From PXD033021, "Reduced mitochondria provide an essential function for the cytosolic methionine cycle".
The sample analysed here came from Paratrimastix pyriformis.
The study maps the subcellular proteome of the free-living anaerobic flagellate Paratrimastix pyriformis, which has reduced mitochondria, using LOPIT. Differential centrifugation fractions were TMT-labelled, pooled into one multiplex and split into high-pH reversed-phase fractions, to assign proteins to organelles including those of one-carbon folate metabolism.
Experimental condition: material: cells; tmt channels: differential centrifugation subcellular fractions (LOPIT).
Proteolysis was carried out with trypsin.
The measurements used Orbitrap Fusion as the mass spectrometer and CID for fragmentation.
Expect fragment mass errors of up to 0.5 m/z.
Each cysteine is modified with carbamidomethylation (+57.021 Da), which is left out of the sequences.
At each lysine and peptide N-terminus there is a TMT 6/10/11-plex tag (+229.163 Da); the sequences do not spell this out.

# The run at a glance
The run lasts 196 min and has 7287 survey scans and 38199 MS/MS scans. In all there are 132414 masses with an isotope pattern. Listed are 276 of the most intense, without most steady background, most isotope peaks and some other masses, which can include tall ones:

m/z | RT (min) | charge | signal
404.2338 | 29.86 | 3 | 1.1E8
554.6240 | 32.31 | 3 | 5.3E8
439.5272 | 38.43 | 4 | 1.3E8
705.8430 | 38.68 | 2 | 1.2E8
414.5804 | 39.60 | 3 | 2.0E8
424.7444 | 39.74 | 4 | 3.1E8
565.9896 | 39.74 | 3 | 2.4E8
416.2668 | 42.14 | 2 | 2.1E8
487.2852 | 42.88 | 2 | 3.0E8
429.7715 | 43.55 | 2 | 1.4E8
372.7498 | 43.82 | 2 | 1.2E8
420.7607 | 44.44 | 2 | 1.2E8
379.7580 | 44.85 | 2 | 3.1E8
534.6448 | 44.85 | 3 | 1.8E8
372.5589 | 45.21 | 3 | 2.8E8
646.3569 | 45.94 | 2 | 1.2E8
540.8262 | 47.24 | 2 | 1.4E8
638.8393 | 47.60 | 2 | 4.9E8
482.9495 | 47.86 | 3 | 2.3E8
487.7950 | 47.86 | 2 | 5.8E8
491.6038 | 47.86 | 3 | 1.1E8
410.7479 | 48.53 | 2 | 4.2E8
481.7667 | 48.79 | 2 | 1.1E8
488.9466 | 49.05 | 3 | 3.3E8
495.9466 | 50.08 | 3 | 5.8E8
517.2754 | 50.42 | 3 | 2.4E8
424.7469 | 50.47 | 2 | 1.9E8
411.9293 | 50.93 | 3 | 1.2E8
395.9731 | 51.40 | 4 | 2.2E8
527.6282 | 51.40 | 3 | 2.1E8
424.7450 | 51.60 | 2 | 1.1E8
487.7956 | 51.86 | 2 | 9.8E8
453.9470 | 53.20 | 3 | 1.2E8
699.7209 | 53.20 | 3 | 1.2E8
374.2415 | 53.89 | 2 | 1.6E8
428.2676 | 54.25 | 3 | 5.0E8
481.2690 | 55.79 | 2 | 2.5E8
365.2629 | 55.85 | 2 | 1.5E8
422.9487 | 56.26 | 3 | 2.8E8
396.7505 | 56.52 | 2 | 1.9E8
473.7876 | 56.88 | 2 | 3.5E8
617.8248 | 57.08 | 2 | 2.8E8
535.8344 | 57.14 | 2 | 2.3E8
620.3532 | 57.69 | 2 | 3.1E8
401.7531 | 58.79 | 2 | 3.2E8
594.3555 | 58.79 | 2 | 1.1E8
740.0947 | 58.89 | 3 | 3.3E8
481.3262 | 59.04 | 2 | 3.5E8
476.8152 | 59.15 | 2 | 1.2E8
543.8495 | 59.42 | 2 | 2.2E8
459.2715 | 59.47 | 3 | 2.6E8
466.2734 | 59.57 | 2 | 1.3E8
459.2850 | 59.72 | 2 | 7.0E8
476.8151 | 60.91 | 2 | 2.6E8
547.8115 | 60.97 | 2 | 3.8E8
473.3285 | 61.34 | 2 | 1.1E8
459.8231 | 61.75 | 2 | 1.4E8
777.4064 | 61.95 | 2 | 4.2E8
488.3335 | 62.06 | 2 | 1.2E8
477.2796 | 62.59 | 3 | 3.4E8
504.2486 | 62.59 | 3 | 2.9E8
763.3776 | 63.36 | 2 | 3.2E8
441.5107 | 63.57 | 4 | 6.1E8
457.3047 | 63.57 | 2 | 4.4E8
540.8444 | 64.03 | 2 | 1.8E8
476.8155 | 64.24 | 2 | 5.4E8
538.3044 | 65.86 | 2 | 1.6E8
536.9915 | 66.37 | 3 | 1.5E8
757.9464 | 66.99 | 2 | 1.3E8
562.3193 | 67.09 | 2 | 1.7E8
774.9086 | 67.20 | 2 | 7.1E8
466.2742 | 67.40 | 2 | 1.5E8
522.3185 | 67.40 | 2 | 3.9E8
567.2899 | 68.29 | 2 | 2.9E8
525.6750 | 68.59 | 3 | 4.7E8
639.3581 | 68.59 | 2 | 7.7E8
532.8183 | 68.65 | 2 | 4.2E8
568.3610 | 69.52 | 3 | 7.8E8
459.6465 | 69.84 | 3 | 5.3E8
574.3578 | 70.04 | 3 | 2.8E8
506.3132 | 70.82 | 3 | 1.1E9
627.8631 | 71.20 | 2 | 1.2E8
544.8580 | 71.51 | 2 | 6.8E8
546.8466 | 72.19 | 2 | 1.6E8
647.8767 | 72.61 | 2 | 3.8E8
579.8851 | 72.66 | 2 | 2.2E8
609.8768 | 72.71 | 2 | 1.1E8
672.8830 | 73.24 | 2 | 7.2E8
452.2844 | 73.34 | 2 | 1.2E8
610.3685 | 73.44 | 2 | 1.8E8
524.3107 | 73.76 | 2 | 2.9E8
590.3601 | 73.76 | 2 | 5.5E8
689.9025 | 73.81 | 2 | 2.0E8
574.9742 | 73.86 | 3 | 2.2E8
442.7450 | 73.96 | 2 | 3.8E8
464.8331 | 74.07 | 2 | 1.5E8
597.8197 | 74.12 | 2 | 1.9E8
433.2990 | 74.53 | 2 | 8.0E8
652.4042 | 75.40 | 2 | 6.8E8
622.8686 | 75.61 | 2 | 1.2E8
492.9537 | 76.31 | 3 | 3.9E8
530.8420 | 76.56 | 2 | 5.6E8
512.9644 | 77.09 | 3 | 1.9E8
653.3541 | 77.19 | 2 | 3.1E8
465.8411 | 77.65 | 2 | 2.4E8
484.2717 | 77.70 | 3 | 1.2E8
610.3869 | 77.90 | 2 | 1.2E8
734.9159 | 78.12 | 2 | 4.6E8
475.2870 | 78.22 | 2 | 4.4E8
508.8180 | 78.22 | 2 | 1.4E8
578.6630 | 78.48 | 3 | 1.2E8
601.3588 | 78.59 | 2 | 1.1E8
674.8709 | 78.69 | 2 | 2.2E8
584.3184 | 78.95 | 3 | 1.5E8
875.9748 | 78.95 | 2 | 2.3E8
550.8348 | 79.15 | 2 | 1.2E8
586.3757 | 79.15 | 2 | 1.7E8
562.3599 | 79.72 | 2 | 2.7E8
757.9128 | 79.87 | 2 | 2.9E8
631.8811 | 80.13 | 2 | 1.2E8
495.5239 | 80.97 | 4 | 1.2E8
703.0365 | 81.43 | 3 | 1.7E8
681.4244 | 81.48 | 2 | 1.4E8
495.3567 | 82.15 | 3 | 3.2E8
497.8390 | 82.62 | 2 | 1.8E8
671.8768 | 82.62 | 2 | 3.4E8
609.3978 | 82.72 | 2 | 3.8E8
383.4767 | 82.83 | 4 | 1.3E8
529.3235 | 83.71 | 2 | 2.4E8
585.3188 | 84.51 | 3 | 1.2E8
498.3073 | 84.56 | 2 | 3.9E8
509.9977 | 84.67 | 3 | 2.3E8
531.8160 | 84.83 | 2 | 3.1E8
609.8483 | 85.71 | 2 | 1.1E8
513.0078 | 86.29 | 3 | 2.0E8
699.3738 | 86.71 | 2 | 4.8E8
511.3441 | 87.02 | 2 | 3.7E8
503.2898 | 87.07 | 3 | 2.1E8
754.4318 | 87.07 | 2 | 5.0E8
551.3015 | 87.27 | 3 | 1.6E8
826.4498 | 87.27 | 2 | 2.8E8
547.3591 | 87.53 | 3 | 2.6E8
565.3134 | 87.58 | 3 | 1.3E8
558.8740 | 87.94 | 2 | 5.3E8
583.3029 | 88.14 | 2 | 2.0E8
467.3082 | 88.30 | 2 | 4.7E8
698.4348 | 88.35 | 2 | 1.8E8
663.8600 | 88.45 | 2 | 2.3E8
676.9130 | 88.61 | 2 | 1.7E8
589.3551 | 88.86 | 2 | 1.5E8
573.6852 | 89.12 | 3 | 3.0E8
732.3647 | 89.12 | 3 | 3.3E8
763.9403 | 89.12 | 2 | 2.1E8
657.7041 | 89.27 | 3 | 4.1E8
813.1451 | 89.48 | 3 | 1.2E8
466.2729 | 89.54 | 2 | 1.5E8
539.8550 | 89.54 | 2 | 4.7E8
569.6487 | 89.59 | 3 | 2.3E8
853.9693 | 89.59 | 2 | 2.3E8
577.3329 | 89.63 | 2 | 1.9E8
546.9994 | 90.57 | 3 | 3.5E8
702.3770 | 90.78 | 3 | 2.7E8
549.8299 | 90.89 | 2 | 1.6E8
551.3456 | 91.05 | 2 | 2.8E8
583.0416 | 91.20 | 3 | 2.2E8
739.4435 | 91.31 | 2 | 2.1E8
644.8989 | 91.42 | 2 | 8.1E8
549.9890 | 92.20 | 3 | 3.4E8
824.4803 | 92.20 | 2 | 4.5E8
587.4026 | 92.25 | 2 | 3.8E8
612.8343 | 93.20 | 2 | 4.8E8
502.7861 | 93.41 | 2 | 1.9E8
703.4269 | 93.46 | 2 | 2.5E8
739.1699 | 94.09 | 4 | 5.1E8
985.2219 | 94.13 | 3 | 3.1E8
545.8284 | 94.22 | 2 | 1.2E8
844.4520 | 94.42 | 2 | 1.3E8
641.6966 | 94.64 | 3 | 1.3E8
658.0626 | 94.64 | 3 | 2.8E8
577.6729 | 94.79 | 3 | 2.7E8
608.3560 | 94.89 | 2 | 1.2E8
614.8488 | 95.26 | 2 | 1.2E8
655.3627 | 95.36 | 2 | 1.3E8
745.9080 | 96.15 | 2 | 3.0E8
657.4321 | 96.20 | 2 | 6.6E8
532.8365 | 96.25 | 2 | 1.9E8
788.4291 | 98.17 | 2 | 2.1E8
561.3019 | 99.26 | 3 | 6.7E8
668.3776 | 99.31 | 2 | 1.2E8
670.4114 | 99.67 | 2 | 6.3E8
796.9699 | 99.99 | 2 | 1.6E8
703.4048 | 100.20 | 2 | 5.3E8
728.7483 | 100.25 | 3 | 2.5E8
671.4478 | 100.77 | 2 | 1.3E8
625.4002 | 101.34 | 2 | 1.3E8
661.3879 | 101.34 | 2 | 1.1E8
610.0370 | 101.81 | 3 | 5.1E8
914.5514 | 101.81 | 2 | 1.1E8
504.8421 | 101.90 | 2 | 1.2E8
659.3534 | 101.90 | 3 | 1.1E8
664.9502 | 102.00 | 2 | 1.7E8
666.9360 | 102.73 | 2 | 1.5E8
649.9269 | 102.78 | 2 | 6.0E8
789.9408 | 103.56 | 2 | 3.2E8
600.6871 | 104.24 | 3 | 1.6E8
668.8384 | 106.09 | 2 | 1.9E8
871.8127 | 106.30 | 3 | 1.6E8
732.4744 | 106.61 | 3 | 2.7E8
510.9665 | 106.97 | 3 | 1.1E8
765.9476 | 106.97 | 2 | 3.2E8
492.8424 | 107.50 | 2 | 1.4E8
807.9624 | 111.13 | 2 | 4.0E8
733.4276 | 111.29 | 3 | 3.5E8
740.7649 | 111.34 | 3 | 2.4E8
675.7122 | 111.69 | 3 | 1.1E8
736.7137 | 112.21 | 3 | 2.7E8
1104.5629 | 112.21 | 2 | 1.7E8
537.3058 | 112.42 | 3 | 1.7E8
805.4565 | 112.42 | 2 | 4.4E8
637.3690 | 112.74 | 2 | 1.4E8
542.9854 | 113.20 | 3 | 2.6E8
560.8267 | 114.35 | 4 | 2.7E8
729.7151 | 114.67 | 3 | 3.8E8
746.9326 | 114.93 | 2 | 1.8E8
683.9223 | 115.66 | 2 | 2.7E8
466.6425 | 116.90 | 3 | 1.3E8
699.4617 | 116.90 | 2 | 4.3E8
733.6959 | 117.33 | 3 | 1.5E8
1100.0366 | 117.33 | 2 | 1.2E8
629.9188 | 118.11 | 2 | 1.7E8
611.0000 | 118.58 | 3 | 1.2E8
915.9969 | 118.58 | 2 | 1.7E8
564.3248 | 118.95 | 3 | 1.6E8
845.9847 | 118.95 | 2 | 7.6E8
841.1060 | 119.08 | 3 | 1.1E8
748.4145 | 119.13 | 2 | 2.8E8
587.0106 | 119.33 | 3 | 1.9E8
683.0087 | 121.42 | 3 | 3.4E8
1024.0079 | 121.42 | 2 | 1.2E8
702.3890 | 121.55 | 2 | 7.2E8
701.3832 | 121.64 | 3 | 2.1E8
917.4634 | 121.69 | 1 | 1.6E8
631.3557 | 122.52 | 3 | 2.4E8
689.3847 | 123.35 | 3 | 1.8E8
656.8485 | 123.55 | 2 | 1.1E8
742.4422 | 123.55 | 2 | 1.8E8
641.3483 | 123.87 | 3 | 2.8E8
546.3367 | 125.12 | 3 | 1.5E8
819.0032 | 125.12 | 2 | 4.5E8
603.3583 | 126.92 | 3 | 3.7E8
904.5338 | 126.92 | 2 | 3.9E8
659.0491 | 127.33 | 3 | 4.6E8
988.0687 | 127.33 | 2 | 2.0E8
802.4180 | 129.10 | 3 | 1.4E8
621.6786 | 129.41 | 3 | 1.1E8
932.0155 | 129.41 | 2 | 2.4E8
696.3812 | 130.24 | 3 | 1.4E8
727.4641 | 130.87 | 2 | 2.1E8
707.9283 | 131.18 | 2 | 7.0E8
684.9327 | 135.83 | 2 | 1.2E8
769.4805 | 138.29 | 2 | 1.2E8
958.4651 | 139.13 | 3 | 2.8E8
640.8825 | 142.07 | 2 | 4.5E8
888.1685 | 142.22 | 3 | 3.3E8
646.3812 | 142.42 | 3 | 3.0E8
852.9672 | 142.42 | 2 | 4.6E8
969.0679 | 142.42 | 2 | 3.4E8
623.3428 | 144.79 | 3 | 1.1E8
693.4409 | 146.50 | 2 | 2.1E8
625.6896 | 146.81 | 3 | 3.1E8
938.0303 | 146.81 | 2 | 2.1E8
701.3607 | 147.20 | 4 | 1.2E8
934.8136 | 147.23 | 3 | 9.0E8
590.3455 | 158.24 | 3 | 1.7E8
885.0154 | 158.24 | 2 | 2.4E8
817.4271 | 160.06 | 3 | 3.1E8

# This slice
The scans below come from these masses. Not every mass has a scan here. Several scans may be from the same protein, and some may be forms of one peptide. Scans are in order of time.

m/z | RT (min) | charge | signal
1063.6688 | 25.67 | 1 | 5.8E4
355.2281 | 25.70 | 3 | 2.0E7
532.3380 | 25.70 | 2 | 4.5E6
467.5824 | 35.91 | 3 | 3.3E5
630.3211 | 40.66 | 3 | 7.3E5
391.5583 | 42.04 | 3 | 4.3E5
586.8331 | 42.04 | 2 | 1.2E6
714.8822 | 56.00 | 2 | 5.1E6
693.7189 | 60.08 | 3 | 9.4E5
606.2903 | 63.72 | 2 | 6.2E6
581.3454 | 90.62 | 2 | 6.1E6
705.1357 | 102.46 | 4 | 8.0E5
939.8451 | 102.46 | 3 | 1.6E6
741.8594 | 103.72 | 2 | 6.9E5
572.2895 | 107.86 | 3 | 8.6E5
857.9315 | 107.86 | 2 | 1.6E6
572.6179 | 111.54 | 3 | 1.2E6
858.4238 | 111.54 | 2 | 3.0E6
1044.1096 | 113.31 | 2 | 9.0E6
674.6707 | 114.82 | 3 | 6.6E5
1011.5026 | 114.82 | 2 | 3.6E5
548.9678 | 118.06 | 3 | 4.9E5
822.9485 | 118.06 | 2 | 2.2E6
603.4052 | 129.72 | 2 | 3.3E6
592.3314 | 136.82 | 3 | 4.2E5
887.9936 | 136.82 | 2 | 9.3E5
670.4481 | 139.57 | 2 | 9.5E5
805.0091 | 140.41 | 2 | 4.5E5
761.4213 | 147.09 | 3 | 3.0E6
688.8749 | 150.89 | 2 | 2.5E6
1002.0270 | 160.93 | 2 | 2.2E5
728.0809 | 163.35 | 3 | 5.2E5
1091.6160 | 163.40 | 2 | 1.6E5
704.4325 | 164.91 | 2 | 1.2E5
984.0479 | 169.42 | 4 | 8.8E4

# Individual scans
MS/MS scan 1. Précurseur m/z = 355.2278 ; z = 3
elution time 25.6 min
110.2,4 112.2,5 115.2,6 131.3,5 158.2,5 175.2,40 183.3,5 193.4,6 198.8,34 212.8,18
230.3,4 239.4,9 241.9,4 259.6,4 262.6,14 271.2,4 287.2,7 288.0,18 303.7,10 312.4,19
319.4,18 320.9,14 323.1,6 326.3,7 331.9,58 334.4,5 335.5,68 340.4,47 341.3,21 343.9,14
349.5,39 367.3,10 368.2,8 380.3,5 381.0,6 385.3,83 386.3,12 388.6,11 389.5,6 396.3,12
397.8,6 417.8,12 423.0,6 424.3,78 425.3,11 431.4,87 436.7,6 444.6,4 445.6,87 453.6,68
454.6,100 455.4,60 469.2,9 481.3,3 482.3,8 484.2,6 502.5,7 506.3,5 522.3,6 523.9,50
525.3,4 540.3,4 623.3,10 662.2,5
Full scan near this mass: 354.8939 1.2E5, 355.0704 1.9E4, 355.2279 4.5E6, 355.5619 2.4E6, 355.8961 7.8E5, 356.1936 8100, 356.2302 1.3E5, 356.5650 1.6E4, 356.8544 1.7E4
Fragment ions: [(175.2, "y1"), (288.0, "y2"), (385.3, "y3"), (320.9, "y5 2+"), (287.2, "b1"), (424.3, "b2"), (212.8, "b2 2+"), (340.4, "b4 2+"), (388.6, "b5 2+"), (445.6, "b6 2+"), (158.2, "y1-NH3"), (367.3, "y3-H2O"), (396.3, "a2"), (349.5, "prec-H2O 3+"), (110.2, "Imm-H"), (386.3, "y3 13C"), (425.3, "b2 13C")]
Assignment: GHVRPIR 99%
From: peptidylprolyl isomerase (PAPYR_3419, A0ABQ8UMI2)

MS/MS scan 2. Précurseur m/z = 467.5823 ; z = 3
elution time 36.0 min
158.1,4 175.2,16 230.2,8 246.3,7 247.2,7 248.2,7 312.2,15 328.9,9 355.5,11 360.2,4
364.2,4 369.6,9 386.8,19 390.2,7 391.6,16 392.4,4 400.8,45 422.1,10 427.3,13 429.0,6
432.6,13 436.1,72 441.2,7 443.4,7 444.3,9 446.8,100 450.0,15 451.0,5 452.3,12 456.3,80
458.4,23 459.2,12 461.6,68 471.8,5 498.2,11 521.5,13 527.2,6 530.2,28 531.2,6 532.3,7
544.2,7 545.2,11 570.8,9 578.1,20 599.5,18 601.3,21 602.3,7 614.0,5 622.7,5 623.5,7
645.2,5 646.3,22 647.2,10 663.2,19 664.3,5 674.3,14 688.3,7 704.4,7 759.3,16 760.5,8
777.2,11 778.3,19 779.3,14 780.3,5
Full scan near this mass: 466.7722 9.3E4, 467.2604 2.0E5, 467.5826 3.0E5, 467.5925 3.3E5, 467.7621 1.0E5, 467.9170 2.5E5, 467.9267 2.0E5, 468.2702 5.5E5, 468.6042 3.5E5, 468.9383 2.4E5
Fragment ions: [(175.2, "y1"), (312.2, "y2"), (427.3, "y3"), (498.2, "y4"), (599.5, "y5"), (364.2, "y6 2+"), (429.0, "y7 2+"), (674.3, "b4"), (452.3, "b6 2+"), (614.0, "b9 2+"), (158.1, "y1-NH3"), (461.6, "prec-H2O 3+")]
Assignment: LTTEQTADHR 95%
From: Nuclear speckle splicing regulatory protein 1 N-terminal domain-containing protein (PAPYR_9437, A0ABQ8UB53)

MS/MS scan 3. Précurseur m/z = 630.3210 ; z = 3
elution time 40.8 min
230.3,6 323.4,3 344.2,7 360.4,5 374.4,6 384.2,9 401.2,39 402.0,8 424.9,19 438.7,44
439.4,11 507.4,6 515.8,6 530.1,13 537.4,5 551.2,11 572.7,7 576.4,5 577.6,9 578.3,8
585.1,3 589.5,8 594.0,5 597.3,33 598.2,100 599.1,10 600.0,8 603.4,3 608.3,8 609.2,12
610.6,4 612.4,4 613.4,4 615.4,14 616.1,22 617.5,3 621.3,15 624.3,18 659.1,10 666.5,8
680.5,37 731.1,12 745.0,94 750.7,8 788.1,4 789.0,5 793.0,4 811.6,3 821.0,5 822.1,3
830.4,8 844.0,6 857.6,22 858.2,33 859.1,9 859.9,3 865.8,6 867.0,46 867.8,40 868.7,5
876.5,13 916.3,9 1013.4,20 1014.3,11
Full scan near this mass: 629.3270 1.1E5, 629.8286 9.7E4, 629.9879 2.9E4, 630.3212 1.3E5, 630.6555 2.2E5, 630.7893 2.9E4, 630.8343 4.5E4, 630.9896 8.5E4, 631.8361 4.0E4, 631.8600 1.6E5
Fragment ions: [(401.2, "y3"), (530.1, "y4"), (659.1, "y5"), (916.3, "y8"), (1013.4, "y9"), (374.4, "b2 2+"), (876.5, "b3"), (438.7, "b3 2+"), (515.8, "b5 2+"), (551.2, "b6 2+"), (616.1, "b7 2+"), (680.5, "b8 2+"), (745.0, "b9 2+"), (858.2, "b11 2+"), (384.2, "y3-NH3"), (624.3, "prec-H2O 3+"), (402.0, "y3 13C"), (1014.3, "y9 13C")]
Assignment: CKEPGAEEEPER 99%
From: ubiquitinyl hydrolase 1 (PAPYR_3697, A0ABQ8UU85)

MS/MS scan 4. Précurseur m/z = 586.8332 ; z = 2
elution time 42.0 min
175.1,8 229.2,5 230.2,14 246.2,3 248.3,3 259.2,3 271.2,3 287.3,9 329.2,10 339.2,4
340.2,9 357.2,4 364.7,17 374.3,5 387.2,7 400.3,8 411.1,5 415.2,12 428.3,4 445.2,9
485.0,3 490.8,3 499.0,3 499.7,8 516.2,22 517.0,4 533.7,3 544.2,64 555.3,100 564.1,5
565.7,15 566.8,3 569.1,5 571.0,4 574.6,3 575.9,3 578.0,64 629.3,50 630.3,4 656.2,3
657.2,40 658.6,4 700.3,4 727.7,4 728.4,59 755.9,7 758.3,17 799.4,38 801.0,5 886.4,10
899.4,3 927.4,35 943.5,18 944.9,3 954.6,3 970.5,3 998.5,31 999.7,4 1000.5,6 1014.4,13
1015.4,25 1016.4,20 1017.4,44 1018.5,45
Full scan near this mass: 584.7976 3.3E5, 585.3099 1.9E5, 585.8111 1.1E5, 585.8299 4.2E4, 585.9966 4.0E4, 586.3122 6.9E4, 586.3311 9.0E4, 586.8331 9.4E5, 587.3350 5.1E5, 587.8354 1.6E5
Fragment ions: [(175.1, "y1"), (246.2, "y2"), (374.3, "y3"), (445.2, "y4"), (629.3, "y6"), (758.3, "y7"), (886.4, "y8"), (287.3, "b1"), (415.2, "b2"), (544.2, "b3"), (657.2, "b4"), (728.4, "b5"), (799.4, "b6"), (927.4, "b7"), (998.5, "b8"), (387.2, "a2"), (899.4, "a7"), (516.2, "y5 or a3"), (578.0, "prec-H2O 2+"), (630.3, "y6 13C"), (999.7, "b8 13C")]
Assignment: GQELAAQAR 99%
From: PCI domain protein (PAPYR_10634, A0ABQ8U5I9)

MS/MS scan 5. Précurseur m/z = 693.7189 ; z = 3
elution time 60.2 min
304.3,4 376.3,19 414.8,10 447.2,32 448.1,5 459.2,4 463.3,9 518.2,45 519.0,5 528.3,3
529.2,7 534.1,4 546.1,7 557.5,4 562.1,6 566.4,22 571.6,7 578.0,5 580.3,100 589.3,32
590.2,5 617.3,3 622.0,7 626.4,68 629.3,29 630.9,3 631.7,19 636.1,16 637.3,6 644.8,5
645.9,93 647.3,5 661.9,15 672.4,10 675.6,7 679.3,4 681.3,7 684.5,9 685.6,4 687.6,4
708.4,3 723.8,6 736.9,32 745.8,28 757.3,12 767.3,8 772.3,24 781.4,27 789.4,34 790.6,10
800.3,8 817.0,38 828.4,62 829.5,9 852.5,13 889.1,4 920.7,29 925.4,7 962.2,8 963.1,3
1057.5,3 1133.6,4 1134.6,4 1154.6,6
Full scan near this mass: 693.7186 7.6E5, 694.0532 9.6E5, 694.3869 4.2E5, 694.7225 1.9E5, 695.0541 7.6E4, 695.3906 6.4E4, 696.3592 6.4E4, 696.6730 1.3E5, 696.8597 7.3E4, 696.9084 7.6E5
Fragment ions: [(376.3, "y1"), (447.2, "y2"), (518.2, "y3"), (589.3, "y4"), (789.4, "y6"), (1057.5, "y8"), (1154.6, "y9"), (626.4, "y10 2+"), (661.9, "y11 2+"), (767.3, "y13 2+"), (459.2, "b2"), (546.1, "b3"), (757.3, "b5"), (828.4, "b6"), (414.8, "b6 2+"), (925.4, "b7"), (463.3, "b7 2+"), (580.3, "b9 2+"), (645.9, "b10 2+"), (745.8, "b12 2+"), (781.4, "b13 2+"), (817.0, "b14 2+"), (852.5, "b15 2+"), (672.4, "y5-H2O"), (528.3, "b3-H2O"), (736.9, "b12-H2O 2+"), (800.3, "a6"), (772.3, "b13-H2O 2+ or y6-NH3"), (448.1, "y2 13C"), (590.2, "y4 13C"), (790.6, "y6 13C"), (829.5, "b6 13C")]
Assignment: TQSPNAPPHMVTAAAK 99%
From: ubiquitinyl hydrolase 1 (PAPYR_3697, A0ABQ8UU85)

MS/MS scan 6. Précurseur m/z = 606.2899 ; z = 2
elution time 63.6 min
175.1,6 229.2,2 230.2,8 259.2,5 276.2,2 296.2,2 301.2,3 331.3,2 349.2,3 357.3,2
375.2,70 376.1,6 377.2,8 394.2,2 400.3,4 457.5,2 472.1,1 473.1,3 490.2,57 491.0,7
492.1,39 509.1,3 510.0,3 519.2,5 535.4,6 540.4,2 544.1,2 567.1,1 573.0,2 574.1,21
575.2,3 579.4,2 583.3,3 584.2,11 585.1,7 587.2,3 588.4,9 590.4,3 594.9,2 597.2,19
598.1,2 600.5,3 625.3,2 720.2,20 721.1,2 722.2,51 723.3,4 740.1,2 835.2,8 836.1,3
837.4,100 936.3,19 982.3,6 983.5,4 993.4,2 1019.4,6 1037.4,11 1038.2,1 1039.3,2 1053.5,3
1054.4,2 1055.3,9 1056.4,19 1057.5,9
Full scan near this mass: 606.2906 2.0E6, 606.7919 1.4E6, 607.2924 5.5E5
Fragment ions: [(175.1, "y1"), (276.2, "y2"), (375.2, "y3"), (490.2, "y4"), (720.2, "y6"), (835.2, "y7"), (377.2, "b1"), (492.1, "b2"), (722.2, "b4"), (837.4, "b5"), (936.3, "b6"), (1037.4, "b7"), (473.1, "y4-NH3"), (587.2, "y5-H2O"), (1019.4, "b7-H2O"), (349.2, "a1"), (597.2, "prec-H2O 2+"), (376.1, "y3 13C"), (721.1, "y6 13C"), (723.3, "b4 13C"), (836.1, "y7 13C"), (1038.2, "b7 13C")]
Assignment: FDDDDVTR 99%
From: ubiquitinyl hydrolase 1 (PAPYR_3697, A0ABQ8UU85)

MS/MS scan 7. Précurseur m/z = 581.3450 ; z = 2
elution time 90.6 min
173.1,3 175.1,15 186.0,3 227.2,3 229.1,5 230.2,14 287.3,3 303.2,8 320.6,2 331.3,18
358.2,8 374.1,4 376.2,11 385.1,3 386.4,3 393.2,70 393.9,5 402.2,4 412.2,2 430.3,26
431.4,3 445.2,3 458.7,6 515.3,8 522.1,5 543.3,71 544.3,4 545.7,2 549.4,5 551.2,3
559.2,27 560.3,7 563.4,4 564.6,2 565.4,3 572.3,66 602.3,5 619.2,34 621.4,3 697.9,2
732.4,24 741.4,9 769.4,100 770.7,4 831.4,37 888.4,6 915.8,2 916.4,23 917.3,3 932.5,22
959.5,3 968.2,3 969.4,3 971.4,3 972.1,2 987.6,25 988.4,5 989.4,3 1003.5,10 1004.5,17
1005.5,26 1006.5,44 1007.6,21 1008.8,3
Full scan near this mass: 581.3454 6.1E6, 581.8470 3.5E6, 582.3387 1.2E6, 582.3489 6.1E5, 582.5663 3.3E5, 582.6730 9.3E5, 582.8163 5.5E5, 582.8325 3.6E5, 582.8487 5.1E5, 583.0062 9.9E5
Fragment ions: [(175.1, "y1"), (393.2, "y3"), (619.2, "y5"), (732.4, "y6"), (831.4, "y7"), (331.3, "b1"), (430.3, "b2"), (543.3, "b3"), (769.4, "b5"), (916.4, "b6"), (987.6, "b7"), (229.1, "y2-NH3"), (376.2, "y3-NH3"), (602.3, "y5-NH3"), (412.2, "b2-H2O"), (303.2, "a1"), (402.2, "a2"), (515.3, "a3"), (741.4, "a5"), (959.5, "a7"), (572.3, "prec-H2O 2+"), (431.4, "b2 13C"), (544.3, "b3 13C"), (917.3, "b6 13C"), (988.4, "b7 13C")]
Assignment: TVLPEFAR 99%
From: ubiquitinyl hydrolase 1 (PAPYR_3697, A0ABQ8UU85)

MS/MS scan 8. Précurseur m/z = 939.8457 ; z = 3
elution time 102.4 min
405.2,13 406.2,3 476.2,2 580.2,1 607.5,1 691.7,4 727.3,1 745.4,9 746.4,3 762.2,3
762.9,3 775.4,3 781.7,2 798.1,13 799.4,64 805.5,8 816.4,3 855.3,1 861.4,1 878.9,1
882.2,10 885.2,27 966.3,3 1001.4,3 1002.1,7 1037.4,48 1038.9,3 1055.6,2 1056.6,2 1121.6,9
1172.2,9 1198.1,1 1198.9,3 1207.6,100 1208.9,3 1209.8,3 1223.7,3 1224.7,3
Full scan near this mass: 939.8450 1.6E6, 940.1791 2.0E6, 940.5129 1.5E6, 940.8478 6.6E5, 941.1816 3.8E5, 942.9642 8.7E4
Fragment ions: [(405.2, "y4"), (745.4, "y8"), (816.4, "y9"), (1055.6, "y12"), (1223.7, "y14"), (798.1, "b12 2+"), (882.2, "b14 2+"), (966.3, "b16 2+"), (1001.4, "b17 2+"), (1037.4, "b18 2+"), (1207.6, "b22 2+"), (799.4, "y9-NH3"), (406.2, "y4 13C"), (746.4, "y8 13C"), (1224.7, "y14 13C")]
Assignment: EEAPEKAPAAAAPAPAAAPATAPAAF 90%
From: peptidylprolyl isomerase (PAPYR_3419, A0ABQ8UMI2)

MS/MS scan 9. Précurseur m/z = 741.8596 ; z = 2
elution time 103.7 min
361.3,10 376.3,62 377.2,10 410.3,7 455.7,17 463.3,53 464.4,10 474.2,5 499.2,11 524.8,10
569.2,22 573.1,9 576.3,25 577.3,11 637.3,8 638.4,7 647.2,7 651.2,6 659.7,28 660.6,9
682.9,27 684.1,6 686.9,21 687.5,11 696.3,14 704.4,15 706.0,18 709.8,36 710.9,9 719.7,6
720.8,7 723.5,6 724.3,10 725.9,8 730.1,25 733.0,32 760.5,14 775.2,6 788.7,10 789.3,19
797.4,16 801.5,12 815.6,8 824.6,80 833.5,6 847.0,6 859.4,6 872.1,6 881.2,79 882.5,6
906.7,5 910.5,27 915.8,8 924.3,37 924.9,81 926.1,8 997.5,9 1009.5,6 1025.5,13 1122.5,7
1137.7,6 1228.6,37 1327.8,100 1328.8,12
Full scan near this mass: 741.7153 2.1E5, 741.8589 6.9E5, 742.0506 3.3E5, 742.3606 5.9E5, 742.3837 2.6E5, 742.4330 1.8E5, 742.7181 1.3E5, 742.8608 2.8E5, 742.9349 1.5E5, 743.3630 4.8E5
Fragment ions: [(573.1, "y5"), (1009.5, "y8"), (1122.5, "y9"), (361.3, "b1"), (474.2, "b2"), (637.3, "b3"), (797.4, "b4"), (910.5, "b5"), (997.5, "b6"), (1228.6, "b8"), (1327.8, "b9"), (882.5, "a5"), (733.0, "prec-H2O 2+"), (1328.8, "b9 13C")]
Assignment: MLYCISCAVH 99%
From: peptidylprolyl isomerase (PAPYR_3419, A0ABQ8UMI2)

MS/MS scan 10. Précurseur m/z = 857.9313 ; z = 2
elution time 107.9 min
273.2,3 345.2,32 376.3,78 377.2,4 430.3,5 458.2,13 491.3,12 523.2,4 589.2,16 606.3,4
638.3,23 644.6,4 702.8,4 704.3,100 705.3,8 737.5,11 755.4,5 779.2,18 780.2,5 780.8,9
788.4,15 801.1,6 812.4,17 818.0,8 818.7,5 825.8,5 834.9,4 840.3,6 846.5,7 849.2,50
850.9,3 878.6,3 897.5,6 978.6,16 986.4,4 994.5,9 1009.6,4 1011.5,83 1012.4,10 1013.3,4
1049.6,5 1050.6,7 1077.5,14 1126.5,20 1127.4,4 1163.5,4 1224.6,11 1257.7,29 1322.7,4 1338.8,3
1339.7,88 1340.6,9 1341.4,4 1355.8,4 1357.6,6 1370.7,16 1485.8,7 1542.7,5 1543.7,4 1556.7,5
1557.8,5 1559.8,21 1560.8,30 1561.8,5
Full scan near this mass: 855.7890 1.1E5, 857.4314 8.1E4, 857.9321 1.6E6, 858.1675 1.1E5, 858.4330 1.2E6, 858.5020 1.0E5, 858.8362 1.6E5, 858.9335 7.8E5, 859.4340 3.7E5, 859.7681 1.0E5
Fragment ions: [(376.3, "y1"), (491.3, "y2"), (638.3, "y3"), (737.5, "y4"), (897.5, "y5"), (1011.5, "y6"), (1126.5, "y7"), (1257.7, "y8"), (1370.7, "y9"), (345.2, "b1"), (458.2, "b2"), (589.2, "b3"), (704.3, "b4"), (978.6, "b6"), (1077.5, "b7"), (1224.6, "b8"), (1339.7, "b9"), (994.5, "y6-NH3"), (1322.7, "b9-NH3"), (430.3, "a2"), (1049.6, "a7"), (849.2, "prec-H2O 2+"), (377.2, "y1 13C"), (705.3, "b4 13C"), (1012.4, "y6 13C"), (1127.4, "y7 13C"), (1340.6, "b9 13C")]
Assignment: DIMDNCVFDK 99%
From: peptidylprolyl isomerase (PAPYR_3419, A0ABQ8UMI2)

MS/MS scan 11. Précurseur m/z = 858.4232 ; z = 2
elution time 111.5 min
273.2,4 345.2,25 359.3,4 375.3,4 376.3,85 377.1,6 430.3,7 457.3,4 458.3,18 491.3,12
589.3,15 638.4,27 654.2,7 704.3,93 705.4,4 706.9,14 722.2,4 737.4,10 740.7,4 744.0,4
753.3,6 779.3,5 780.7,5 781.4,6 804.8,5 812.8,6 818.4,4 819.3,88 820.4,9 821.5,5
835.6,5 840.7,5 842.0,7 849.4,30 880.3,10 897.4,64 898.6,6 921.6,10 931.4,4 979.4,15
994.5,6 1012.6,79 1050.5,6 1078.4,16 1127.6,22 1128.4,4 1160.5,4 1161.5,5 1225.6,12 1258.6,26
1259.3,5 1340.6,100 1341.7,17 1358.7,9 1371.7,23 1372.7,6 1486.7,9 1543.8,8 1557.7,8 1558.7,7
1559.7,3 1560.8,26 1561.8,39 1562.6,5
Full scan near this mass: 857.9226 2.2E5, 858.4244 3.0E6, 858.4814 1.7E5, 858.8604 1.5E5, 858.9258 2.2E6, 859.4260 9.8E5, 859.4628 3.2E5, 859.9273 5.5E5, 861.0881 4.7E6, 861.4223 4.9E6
Against scan 10, the neutral mass is about 0.98 Da heavier. Recurring here: that scan's b2, b3, b4, y1, y2, y3, y4 and y5.
Fragment ions: [(376.3, "y1"), (491.3, "y2"), (638.4, "y3"), (737.4, "y4"), (897.4, "y5"), (1012.6, "y6"), (1127.6, "y7"), (1258.6, "y8"), (1371.7, "y9"), (345.2, "b1"), (458.3, "b2"), (589.3, "b3"), (704.3, "b4"), (819.3, "b5"), (979.4, "b6"), (1078.4, "b7"), (1225.6, "b8"), (1340.6, "b9"), (359.3, "y1-NH3"), (994.5, "y6-H2O"), (430.3, "a2"), (1050.5, "a7"), (849.4, "prec-H2O 2+"), (705.4, "b4 13C"), (820.4, "b5 13C"), (898.6, "y5 13C"), (1128.4, "y7 13C"), (1341.7, "b9 13C"), (1372.7, "y9 13C")]
Assignment: DIMDN[Deamidated]CVFDK 99%
From: peptidylprolyl isomerase (PAPYR_3419, A0ABQ8UMI2)

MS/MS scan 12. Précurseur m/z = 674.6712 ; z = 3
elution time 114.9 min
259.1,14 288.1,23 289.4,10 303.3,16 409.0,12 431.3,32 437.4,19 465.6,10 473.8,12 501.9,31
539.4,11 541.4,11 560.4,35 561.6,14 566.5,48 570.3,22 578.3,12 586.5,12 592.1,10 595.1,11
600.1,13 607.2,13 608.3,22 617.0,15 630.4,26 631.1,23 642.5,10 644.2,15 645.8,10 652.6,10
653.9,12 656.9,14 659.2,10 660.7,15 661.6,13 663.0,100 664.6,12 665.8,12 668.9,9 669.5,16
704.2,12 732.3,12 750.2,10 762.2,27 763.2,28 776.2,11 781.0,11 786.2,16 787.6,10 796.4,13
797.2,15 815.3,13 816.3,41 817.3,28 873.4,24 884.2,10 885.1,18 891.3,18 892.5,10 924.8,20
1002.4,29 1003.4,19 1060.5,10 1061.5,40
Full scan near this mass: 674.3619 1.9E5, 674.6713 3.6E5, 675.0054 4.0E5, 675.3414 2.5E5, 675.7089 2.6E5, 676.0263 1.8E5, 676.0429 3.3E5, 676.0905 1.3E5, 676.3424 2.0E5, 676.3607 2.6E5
Fragment ions: [(303.3, "y2"), (431.3, "y3"), (560.4, "y4"), (762.2, "y6"), (891.3, "y7"), (570.3, "b3"), (816.3, "b5"), (873.4, "b6"), (501.9, "b7 2+"), (566.5, "b8 2+"), (796.4, "b12 2+"), (561.6, "y4 13C"), (892.5, "y7 13C")]
Assignment: LLNVFGEEESDEQQR 99%
From: Nuclear speckle splicing regulatory protein 1 N-terminal domain-containing protein (PAPYR_9437, A0ABQ8UB53)

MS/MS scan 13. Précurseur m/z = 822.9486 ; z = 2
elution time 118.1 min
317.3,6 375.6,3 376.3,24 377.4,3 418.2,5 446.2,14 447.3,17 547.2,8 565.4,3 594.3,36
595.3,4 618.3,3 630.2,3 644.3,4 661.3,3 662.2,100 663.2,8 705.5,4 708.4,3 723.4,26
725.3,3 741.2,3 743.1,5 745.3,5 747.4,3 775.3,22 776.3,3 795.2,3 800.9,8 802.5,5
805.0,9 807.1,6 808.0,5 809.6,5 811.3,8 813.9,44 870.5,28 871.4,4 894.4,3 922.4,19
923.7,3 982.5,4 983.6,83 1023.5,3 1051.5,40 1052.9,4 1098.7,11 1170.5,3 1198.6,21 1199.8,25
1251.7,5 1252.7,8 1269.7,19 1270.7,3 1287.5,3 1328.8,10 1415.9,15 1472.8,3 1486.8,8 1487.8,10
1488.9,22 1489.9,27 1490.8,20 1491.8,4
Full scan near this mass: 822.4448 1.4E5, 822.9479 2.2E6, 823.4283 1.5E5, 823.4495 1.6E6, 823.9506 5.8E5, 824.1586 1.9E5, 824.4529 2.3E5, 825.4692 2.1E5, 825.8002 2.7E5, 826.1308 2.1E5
Fragment ions: [(376.3, "y1"), (447.3, "y2"), (594.3, "y3"), (723.4, "y4"), (870.5, "y5"), (983.6, "y6"), (1098.7, "y7"), (1199.8, "y8"), (1328.8, "y9"), (317.3, "b1"), (446.2, "b2"), (547.2, "b3"), (662.2, "b4"), (775.3, "b5"), (922.4, "b6"), (1051.5, "b7"), (1198.6, "b8"), (1269.7, "b9"), (705.5, "y4-H2O"), (644.3, "b4-H2O"), (1251.7, "b9-H2O"), (418.2, "a2"), (747.4, "a5"), (1023.5, "a7"), (1170.5, "a8"), (813.9, "prec-H2O 2+"), (377.4, "y1 13C"), (595.3, "y3 13C"), (663.2, "b4 13C"), (776.3, "b5 13C"), (871.4, "y5 13C"), (1270.7, "b9 13C")]
Assignment: SETDLFEFAK 99%
From: peptidylprolyl isomerase (PAPYR_3419, A0ABQ8UMI2)

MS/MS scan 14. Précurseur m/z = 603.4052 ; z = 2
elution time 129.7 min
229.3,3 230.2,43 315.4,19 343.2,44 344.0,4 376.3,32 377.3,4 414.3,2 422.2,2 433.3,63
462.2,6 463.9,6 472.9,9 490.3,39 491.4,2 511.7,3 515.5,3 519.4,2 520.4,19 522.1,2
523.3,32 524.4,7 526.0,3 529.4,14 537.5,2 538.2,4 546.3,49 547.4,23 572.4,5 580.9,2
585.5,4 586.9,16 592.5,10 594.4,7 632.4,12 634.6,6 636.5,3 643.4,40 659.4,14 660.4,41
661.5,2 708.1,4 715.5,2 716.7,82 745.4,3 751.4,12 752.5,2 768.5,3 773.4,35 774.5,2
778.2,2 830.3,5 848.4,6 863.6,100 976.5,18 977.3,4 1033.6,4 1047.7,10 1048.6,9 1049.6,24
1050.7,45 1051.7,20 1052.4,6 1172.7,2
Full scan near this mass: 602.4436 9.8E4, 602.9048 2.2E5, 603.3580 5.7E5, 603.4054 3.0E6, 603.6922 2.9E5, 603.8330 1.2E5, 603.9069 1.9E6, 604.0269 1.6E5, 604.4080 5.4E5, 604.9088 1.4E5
Fragment ions: [(376.3, "y1"), (433.3, "y2"), (546.3, "y3"), (659.4, "y4"), (716.7, "y5"), (863.6, "y6"), (343.2, "b1"), (490.3, "b2"), (547.4, "b3"), (660.4, "b4"), (773.4, "b5"), (315.4, "a1"), (462.2, "a2"), (519.4, "a3"), (632.4, "a4"), (529.4, "b3-H2O or y3-NH3"), (594.4, "prec-H2O 2+"), (377.3, "y1 13C"), (491.4, "b2 13C"), (661.5, "b4 13C"), (774.5, "b5 13C")]
Assignment: LFGLLGK 99%
From: peptidylprolyl isomerase (PAPYR_3419, A0ABQ8UMI2)

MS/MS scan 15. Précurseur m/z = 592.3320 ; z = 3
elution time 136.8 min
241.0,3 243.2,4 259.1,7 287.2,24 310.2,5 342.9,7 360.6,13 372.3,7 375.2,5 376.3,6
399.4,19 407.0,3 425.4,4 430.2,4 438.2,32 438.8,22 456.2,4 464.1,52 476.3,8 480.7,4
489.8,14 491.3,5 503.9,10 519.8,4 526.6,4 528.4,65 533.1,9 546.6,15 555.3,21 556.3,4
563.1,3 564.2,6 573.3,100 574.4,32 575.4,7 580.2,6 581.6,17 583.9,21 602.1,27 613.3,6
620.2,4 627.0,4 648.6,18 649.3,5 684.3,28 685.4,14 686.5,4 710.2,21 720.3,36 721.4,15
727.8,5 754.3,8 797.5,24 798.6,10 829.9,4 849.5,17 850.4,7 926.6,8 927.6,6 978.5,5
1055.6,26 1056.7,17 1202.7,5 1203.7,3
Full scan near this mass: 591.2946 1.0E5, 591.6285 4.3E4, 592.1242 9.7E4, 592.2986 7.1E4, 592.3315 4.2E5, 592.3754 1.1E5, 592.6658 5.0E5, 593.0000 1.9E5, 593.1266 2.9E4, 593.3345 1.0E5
Fragment ions: [(375.2, "y3"), (476.3, "y4"), (573.3, "y5"), (720.3, "y6"), (360.6, "y6 2+"), (849.5, "y7"), (425.4, "y7 2+"), (978.5, "y8"), (489.8, "y8 2+"), (546.6, "y9 2+"), (456.2, "b2"), (684.3, "b4"), (797.5, "b5"), (399.4, "b5 2+"), (926.6, "b6"), (464.1, "b6 2+"), (1055.6, "b7"), (528.4, "b7 2+"), (1202.7, "b8"), (480.7, "y8-H2O 2+"), (555.3, "y5-H2O or b3"), (574.4, "y5 13C"), (685.4, "b4 13C"), (721.4, "y6 13C"), (798.6, "b5 13C"), (850.4, "y7 13C"), (1056.7, "b7 13C"), (1203.7, "b8 13C")]
Assignment: LLVELEEFPTAER 99%
From: Tetratricopeptide TPR1 (PAPYR_3077, A0ABQ8UQU7)

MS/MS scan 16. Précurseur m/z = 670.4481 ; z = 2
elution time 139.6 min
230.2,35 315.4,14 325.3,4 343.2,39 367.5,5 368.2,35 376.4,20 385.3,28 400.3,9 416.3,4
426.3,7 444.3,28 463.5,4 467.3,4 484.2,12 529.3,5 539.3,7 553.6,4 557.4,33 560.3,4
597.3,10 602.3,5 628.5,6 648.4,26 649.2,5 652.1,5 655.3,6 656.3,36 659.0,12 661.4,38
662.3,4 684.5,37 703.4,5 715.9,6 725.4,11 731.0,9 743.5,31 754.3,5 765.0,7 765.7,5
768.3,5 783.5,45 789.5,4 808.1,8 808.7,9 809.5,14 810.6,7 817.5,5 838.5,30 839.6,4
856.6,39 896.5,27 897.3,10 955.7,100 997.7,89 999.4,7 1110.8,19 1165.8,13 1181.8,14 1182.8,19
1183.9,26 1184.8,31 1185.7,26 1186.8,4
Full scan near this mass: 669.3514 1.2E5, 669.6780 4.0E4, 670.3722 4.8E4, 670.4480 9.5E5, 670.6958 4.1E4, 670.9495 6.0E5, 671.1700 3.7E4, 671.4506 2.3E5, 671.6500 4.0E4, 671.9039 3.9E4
Fragment ions: [(385.3, "y3"), (484.2, "y4"), (597.3, "y5"), (684.5, "y6"), (783.5, "y7"), (896.5, "y8"), (997.7, "y9"), (343.2, "b1"), (444.3, "b2"), (557.4, "b3"), (656.3, "b4"), (743.5, "b5"), (856.6, "b6"), (955.7, "b7"), (1165.8, "b9"), (368.2, "y3-NH3"), (467.3, "y4-NH3"), (426.3, "b2-H2O"), (539.3, "b3-H2O"), (725.4, "b5-H2O"), (838.5, "b6-H2O"), (416.3, "a2"), (529.3, "a3"), (628.5, "a4"), (661.4, "prec-H2O 2+"), (839.6, "b6-H2O 13C")]
Assignment: LTLVSLVPLR 99%
From: PCI domain protein (PAPYR_10634, A0ABQ8U5I9)

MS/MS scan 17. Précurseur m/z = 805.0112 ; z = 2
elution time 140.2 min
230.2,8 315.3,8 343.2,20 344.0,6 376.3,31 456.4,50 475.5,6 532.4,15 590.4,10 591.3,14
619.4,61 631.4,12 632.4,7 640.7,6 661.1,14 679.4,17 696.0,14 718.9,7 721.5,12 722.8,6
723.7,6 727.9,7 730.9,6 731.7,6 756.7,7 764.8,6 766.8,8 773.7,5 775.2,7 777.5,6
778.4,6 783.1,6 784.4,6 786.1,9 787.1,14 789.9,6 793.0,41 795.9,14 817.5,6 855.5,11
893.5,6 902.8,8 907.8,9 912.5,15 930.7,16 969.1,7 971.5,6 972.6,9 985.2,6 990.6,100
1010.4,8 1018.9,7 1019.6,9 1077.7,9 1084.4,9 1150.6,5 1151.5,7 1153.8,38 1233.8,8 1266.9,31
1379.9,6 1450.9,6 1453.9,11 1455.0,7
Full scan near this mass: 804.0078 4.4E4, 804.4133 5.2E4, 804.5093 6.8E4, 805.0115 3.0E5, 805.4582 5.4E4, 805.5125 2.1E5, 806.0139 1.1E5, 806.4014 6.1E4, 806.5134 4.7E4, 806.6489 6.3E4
Fragment ions: [(376.3, "y1"), (475.5, "y2"), (532.4, "y3"), (679.4, "y4"), (793.0, "y5"), (893.5, "y6"), (990.6, "y7"), (1153.8, "y8"), (1266.9, "y9"), (343.2, "b1"), (456.4, "b2"), (619.4, "b3"), (817.5, "b5"), (930.7, "b6"), (1077.7, "b7"), (1233.8, "b9"), (972.6, "y7-H2O"), (912.5, "b6-H2O"), (315.3, "a1"), (591.3, "a3"), (795.9, "prec-H2O 2+")]
Assignment: ILYPTLFGVK 99%
From: peptidylprolyl isomerase (PAPYR_3419, A0ABQ8UMI2)

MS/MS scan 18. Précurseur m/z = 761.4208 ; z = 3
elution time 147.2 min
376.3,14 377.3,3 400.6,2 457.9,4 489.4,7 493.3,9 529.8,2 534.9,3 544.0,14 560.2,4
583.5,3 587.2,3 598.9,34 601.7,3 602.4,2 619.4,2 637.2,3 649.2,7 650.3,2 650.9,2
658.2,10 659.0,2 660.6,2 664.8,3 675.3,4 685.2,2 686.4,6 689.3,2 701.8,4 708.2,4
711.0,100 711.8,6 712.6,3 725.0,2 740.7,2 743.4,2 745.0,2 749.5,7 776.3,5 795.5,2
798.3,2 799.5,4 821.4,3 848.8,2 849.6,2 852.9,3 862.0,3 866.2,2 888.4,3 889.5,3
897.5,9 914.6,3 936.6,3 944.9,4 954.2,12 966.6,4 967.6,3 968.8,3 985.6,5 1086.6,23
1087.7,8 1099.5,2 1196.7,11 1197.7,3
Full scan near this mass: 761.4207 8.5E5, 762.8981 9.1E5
Fragment ions: [(376.3, "y1"), (489.4, "y2"), (675.3, "y4"), (936.6, "y6"), (1196.7, "y8"), (598.9, "y8 2+"), (686.4, "b4"), (799.5, "b5"), (914.6, "b6"), (985.6, "b7"), (493.3, "b7 2+"), (1086.6, "b8"), (544.0, "b8 2+"), (862.0, "b13 2+"), (897.5, "b14 2+"), (954.2, "b15 2+"), (1087.7, "b8 13C"), (1197.7, "y8 13C")]
Assignment: FPLVLDATPYCTDALK 99%
From: ubiquitinyl hydrolase 1 (PAPYR_3697, A0ABQ8UU85)

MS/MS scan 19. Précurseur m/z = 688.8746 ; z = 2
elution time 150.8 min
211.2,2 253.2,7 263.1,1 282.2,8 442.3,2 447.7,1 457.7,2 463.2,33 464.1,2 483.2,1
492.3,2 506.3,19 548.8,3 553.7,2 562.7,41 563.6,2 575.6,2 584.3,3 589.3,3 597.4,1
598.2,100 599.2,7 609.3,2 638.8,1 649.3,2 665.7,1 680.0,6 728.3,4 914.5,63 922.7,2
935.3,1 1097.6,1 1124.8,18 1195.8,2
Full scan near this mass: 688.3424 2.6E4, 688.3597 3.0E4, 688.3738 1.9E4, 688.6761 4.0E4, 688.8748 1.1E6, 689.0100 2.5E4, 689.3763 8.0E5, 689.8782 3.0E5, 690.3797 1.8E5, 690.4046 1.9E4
Fragment ions: [(253.2, "y2"), (463.2, "y4"), (649.3, "y5"), (728.3, "b6"), (914.5, "b7"), (506.3, "b8 2+"), (1124.8, "b9"), (1195.8, "b10"), (680.0, "prec-H2O 2+"), (464.1, "y4 13C")]
Assignment: LVGGGDWPIAY 99%
From: ubiquitinyl hydrolase 1 (PAPYR_3697, A0ABQ8UU85)

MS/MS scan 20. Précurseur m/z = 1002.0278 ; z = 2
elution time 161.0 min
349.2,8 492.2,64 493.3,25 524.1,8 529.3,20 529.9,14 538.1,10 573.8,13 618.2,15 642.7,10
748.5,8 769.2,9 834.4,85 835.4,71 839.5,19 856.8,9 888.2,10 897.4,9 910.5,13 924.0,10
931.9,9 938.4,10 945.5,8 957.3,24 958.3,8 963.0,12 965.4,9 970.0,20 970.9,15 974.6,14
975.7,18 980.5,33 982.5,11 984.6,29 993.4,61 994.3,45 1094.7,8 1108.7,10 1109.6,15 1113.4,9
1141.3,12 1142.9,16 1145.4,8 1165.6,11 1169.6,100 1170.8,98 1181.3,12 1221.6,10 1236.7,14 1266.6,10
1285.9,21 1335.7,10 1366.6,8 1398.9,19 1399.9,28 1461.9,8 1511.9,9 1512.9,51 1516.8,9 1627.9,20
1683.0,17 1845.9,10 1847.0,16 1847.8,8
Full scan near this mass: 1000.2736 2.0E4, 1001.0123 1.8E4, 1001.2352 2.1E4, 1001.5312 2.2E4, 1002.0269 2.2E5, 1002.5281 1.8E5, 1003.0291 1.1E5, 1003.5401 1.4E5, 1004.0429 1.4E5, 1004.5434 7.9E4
Fragment ions: [(839.5, "y7"), (910.5, "y8"), (1169.6, "y11"), (1511.9, "y14"), (492.2, "b2"), (834.4, "b5"), (1094.7, "y10-H2O"), (974.6, "b7-H2O"), (1516.8, "b13-H2O"), (349.2, "a1"), (993.4, "prec-H2O 2+"), (493.3, "b2 13C")]
Assignment: FDINDGTTAAVSLFFR 80% / something else 20%
From: Protein-serine/threonine phosphatase (PAPYR_11856, A0ABQ8U5L6), if the peptide is right

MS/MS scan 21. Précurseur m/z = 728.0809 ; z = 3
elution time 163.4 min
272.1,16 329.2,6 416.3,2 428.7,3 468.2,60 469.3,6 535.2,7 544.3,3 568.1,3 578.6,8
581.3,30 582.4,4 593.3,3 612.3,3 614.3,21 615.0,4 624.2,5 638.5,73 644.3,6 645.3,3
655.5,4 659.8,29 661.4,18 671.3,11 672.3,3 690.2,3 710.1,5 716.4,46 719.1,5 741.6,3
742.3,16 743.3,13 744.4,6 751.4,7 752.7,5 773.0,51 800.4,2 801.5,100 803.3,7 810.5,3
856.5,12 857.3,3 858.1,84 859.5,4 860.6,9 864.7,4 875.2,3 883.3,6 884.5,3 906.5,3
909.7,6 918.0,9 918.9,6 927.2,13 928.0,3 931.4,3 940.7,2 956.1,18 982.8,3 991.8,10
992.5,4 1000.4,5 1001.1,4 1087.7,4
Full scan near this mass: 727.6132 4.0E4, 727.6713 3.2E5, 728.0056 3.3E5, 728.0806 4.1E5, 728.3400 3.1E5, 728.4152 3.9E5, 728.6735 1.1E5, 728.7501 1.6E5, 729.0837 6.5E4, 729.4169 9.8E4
Fragment ions: [(272.1, "y2"), (468.2, "y4"), (581.3, "y5"), (638.5, "y6"), (751.4, "y7"), (671.3, "b4"), (742.3, "b5"), (1087.7, "b8"), (624.2, "b9 2+"), (659.8, "b10 2+"), (716.4, "b11 2+"), (773.0, "b12 2+"), (801.5, "b13 2+"), (858.1, "b14 2+"), (906.5, "b15 2+"), (956.1, "b16 2+"), (469.3, "y4 13C"), (582.4, "y5 13C")]
Assignment: NVDIAPTFCALLGLPVPR 99%
From: Viral a-type inclusion protein (PAPYR_11921, A0ABQ8U2U8)

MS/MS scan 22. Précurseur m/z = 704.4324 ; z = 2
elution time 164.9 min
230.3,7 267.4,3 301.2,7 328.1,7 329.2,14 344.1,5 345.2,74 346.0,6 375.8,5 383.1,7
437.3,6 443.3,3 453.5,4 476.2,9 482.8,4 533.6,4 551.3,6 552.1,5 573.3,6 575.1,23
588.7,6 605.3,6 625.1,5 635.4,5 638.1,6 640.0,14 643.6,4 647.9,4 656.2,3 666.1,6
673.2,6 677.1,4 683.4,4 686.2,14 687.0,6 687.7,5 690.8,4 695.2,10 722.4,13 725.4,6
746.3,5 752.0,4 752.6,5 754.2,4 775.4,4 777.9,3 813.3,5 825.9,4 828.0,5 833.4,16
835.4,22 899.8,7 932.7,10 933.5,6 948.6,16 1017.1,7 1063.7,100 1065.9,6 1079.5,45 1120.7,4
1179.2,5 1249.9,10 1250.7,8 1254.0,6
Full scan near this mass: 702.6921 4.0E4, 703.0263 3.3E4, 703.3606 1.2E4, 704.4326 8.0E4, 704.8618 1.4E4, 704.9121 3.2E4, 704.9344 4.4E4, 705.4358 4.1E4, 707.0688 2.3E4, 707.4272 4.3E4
Fragment ions: [(345.2, "y3"), (573.3, "y5"), (686.2, "y6"), (833.4, "y7"), (932.7, "y8"), (1079.5, "y9"), (329.2, "b1"), (476.2, "b2"), (575.1, "b3"), (722.4, "b4"), (835.4, "b5"), (948.6, "b6"), (1063.7, "b7"), (1120.7, "b8"), (328.1, "y3-NH3"), (301.2, "a1"), (695.2, "prec-H2O 2+"), (933.5, "y8 13C")]
Assignment: VFVFILDGLR 99%
From: Viral a-type inclusion protein (PAPYR_11921, A0ABQ8U2U8)

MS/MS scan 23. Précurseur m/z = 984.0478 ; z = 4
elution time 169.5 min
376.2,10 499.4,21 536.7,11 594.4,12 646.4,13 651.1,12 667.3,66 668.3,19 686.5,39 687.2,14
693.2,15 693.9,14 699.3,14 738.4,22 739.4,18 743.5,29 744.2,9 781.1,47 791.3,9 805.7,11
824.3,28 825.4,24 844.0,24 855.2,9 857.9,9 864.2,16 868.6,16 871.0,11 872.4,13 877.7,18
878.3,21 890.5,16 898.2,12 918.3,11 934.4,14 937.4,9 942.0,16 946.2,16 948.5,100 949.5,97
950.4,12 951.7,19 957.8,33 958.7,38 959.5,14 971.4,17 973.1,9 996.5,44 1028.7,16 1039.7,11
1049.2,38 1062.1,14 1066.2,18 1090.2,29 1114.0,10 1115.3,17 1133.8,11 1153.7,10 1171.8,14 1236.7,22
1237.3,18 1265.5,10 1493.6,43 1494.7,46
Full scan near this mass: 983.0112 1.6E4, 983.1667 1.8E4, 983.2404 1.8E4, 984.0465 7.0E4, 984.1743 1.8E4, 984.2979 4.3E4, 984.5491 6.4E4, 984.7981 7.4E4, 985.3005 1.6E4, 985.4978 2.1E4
Fragment ions: [(499.4, "y4"), (667.3, "y6"), (738.4, "y7"), (948.5, "y9"), (1062.1, "y21 2+"), (536.7, "b6 2+"), (594.4, "b7 2+"), (686.5, "b9 2+"), (877.7, "b13 2+"), (1114.0, "b18 2+"), (1236.7, "b20 2+"), (1493.6, "b26 2+"), (1039.7, "b17-H2O 2+"), (743.5, "a3"), (668.3, "y6 13C")]
Assignment: ALKEDGDLAPLTAGATLMLMGSADALPLAPAPQVR 90%
From: ubiquitinyl hydrolase 1 (PAPYR_3697, A0ABQ8UU85)

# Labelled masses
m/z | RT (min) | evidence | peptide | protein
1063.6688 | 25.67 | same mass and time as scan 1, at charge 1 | GHVRPIR | peptidylprolyl isomerase (A0ABQ8UMI2)
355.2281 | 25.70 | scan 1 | GHVRPIR | peptidylprolyl isomerase (A0ABQ8UMI2)
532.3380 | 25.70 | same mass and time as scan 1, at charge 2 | GHVRPIR | peptidylprolyl isomerase (A0ABQ8UMI2)
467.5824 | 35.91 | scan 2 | LTTEQTADHR | Nuclear speckle splicing regulatory protein 1 N-terminal domain-containing protein (A0ABQ8UB53)
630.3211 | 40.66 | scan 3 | CKEPGAEEEPER | ubiquitinyl hydrolase 1 (A0ABQ8UU85)
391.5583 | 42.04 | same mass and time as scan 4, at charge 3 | GQELAAQAR | PCI domain protein (A0ABQ8U5I9)
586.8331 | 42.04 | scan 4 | GQELAAQAR | PCI domain protein (A0ABQ8U5I9)
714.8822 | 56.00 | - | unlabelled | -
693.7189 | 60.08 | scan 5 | TQSPNAPPHMVTAAAK | ubiquitinyl hydrolase 1 (A0ABQ8UU85)
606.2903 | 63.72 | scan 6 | FDDDDVTR | ubiquitinyl hydrolase 1 (A0ABQ8UU85)
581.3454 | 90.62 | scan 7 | TVLPEFAR | ubiquitinyl hydrolase 1 (A0ABQ8UU85)
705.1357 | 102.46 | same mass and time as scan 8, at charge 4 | EEAPEKAPAAAAPAPAAAPATAPAAF | peptidylprolyl isomerase (A0ABQ8UMI2)
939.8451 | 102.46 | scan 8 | EEAPEKAPAAAAPAPAAAPATAPAAF | peptidylprolyl isomerase (A0ABQ8UMI2)
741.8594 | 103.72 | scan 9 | MLYCISCAVH | peptidylprolyl isomerase (A0ABQ8UMI2)
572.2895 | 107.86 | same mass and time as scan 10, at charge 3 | DIMDNCVFDK | peptidylprolyl isomerase (A0ABQ8UMI2)
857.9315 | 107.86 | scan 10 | DIMDNCVFDK | peptidylprolyl isomerase (A0ABQ8UMI2)
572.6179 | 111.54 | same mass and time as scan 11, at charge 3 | DIMDN[Deamidated]CVFDK | peptidylprolyl isomerase (A0ABQ8UMI2)
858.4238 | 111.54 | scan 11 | DIMDN[Deamidated]CVFDK | peptidylprolyl isomerase (A0ABQ8UMI2)
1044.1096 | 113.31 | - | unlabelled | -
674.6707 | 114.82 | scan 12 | LLNVFGEEESDEQQR | Nuclear speckle splicing regulatory protein 1 N-terminal domain-containing protein (A0ABQ8UB53)
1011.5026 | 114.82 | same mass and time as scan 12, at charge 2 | LLNVFGEEESDEQQR | Nuclear speckle splicing regulatory protein 1 N-terminal domain-containing protein (A0ABQ8UB53)
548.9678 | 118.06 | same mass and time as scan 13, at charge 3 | SETDLFEFAK | peptidylprolyl isomerase (A0ABQ8UMI2)
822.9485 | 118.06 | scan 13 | SETDLFEFAK | peptidylprolyl isomerase (A0ABQ8UMI2)
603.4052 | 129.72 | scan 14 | LFGLLGK | peptidylprolyl isomerase (A0ABQ8UMI2)
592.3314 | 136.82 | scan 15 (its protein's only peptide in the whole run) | LLVELEEFPTAER | Tetratricopeptide TPR1 (A0ABQ8UQU7) (rests on one peptide)
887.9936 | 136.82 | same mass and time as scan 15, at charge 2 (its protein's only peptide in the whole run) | LLVELEEFPTAER | Tetratricopeptide TPR1 (A0ABQ8UQU7) (rests on one peptide)
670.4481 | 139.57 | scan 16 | LTLVSLVPLR | PCI domain protein (A0ABQ8U5I9)
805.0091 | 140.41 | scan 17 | ILYPTLFGVK | peptidylprolyl isomerase (A0ABQ8UMI2)
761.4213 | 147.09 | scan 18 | FPLVLDATPYCTDALK | ubiquitinyl hydrolase 1 (A0ABQ8UU85)
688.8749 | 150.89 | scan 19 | LVGGGDWPIAY | ubiquitinyl hydrolase 1 (A0ABQ8UU85)
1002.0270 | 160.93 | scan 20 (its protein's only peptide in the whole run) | FDINDGTTAAVSLFFR (uncertain) | Protein-serine/threonine phosphatase (A0ABQ8U5L6), if the peptide is right (rests on one peptide)
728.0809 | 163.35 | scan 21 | NVDIAPTFCALLGLPVPR | Viral a-type inclusion protein (A0ABQ8U2U8)
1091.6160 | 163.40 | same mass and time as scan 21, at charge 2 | NVDIAPTFCALLGLPVPR | Viral a-type inclusion protein (A0ABQ8U2U8)
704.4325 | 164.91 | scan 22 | VFVFILDGLR | Viral a-type inclusion protein (A0ABQ8U2U8)
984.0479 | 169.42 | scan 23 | ALKEDGDLAPLTAGATLMLMGSADALPLAPAPQVR | ubiquitinyl hydrolase 1 (A0ABQ8UU85)

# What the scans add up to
- Scans 1, 8, 9, 10, 11, 13, 14 and 17: 7 peptides of peptidylprolyl isomerase (PAPYR_3419, A0ABQ8UMI2). These scans cover residues 316-325, 417-426, 435-441, 766-772, 802-811, 821-830 and 868-893 of its 893 residues.
- Scans 2 and 12: 2 peptides of Nuclear speckle splicing regulatory protein 1 N-terminal domain-containing protein (PAPYR_9437, A0ABQ8UB53). These scans cover residues 276-285 and 309-323 of its 361 residues.
- Scans 3, 5, 6, 7, 18, 19 and 23: 7 peptides of ubiquitinyl hydrolase 1 (PAPYR_3697, A0ABQ8UU85). These scans cover residues 75-109, 169-184, 208-215, 277-288, 371-386, 516-523 and 532-542 of its 553 residues.
- Scans 4 and 16: 2 peptides of PCI domain protein (PAPYR_10634, A0ABQ8U5I9). These scans cover residues 230-239 and 314-322 of its 403 residues.
- Scans 21 and 22: 2 peptides of Viral a-type inclusion protein (PAPYR_11921, A0ABQ8U2U8). These scans cover residues 297-306 and 553-570 of its 1046 residues.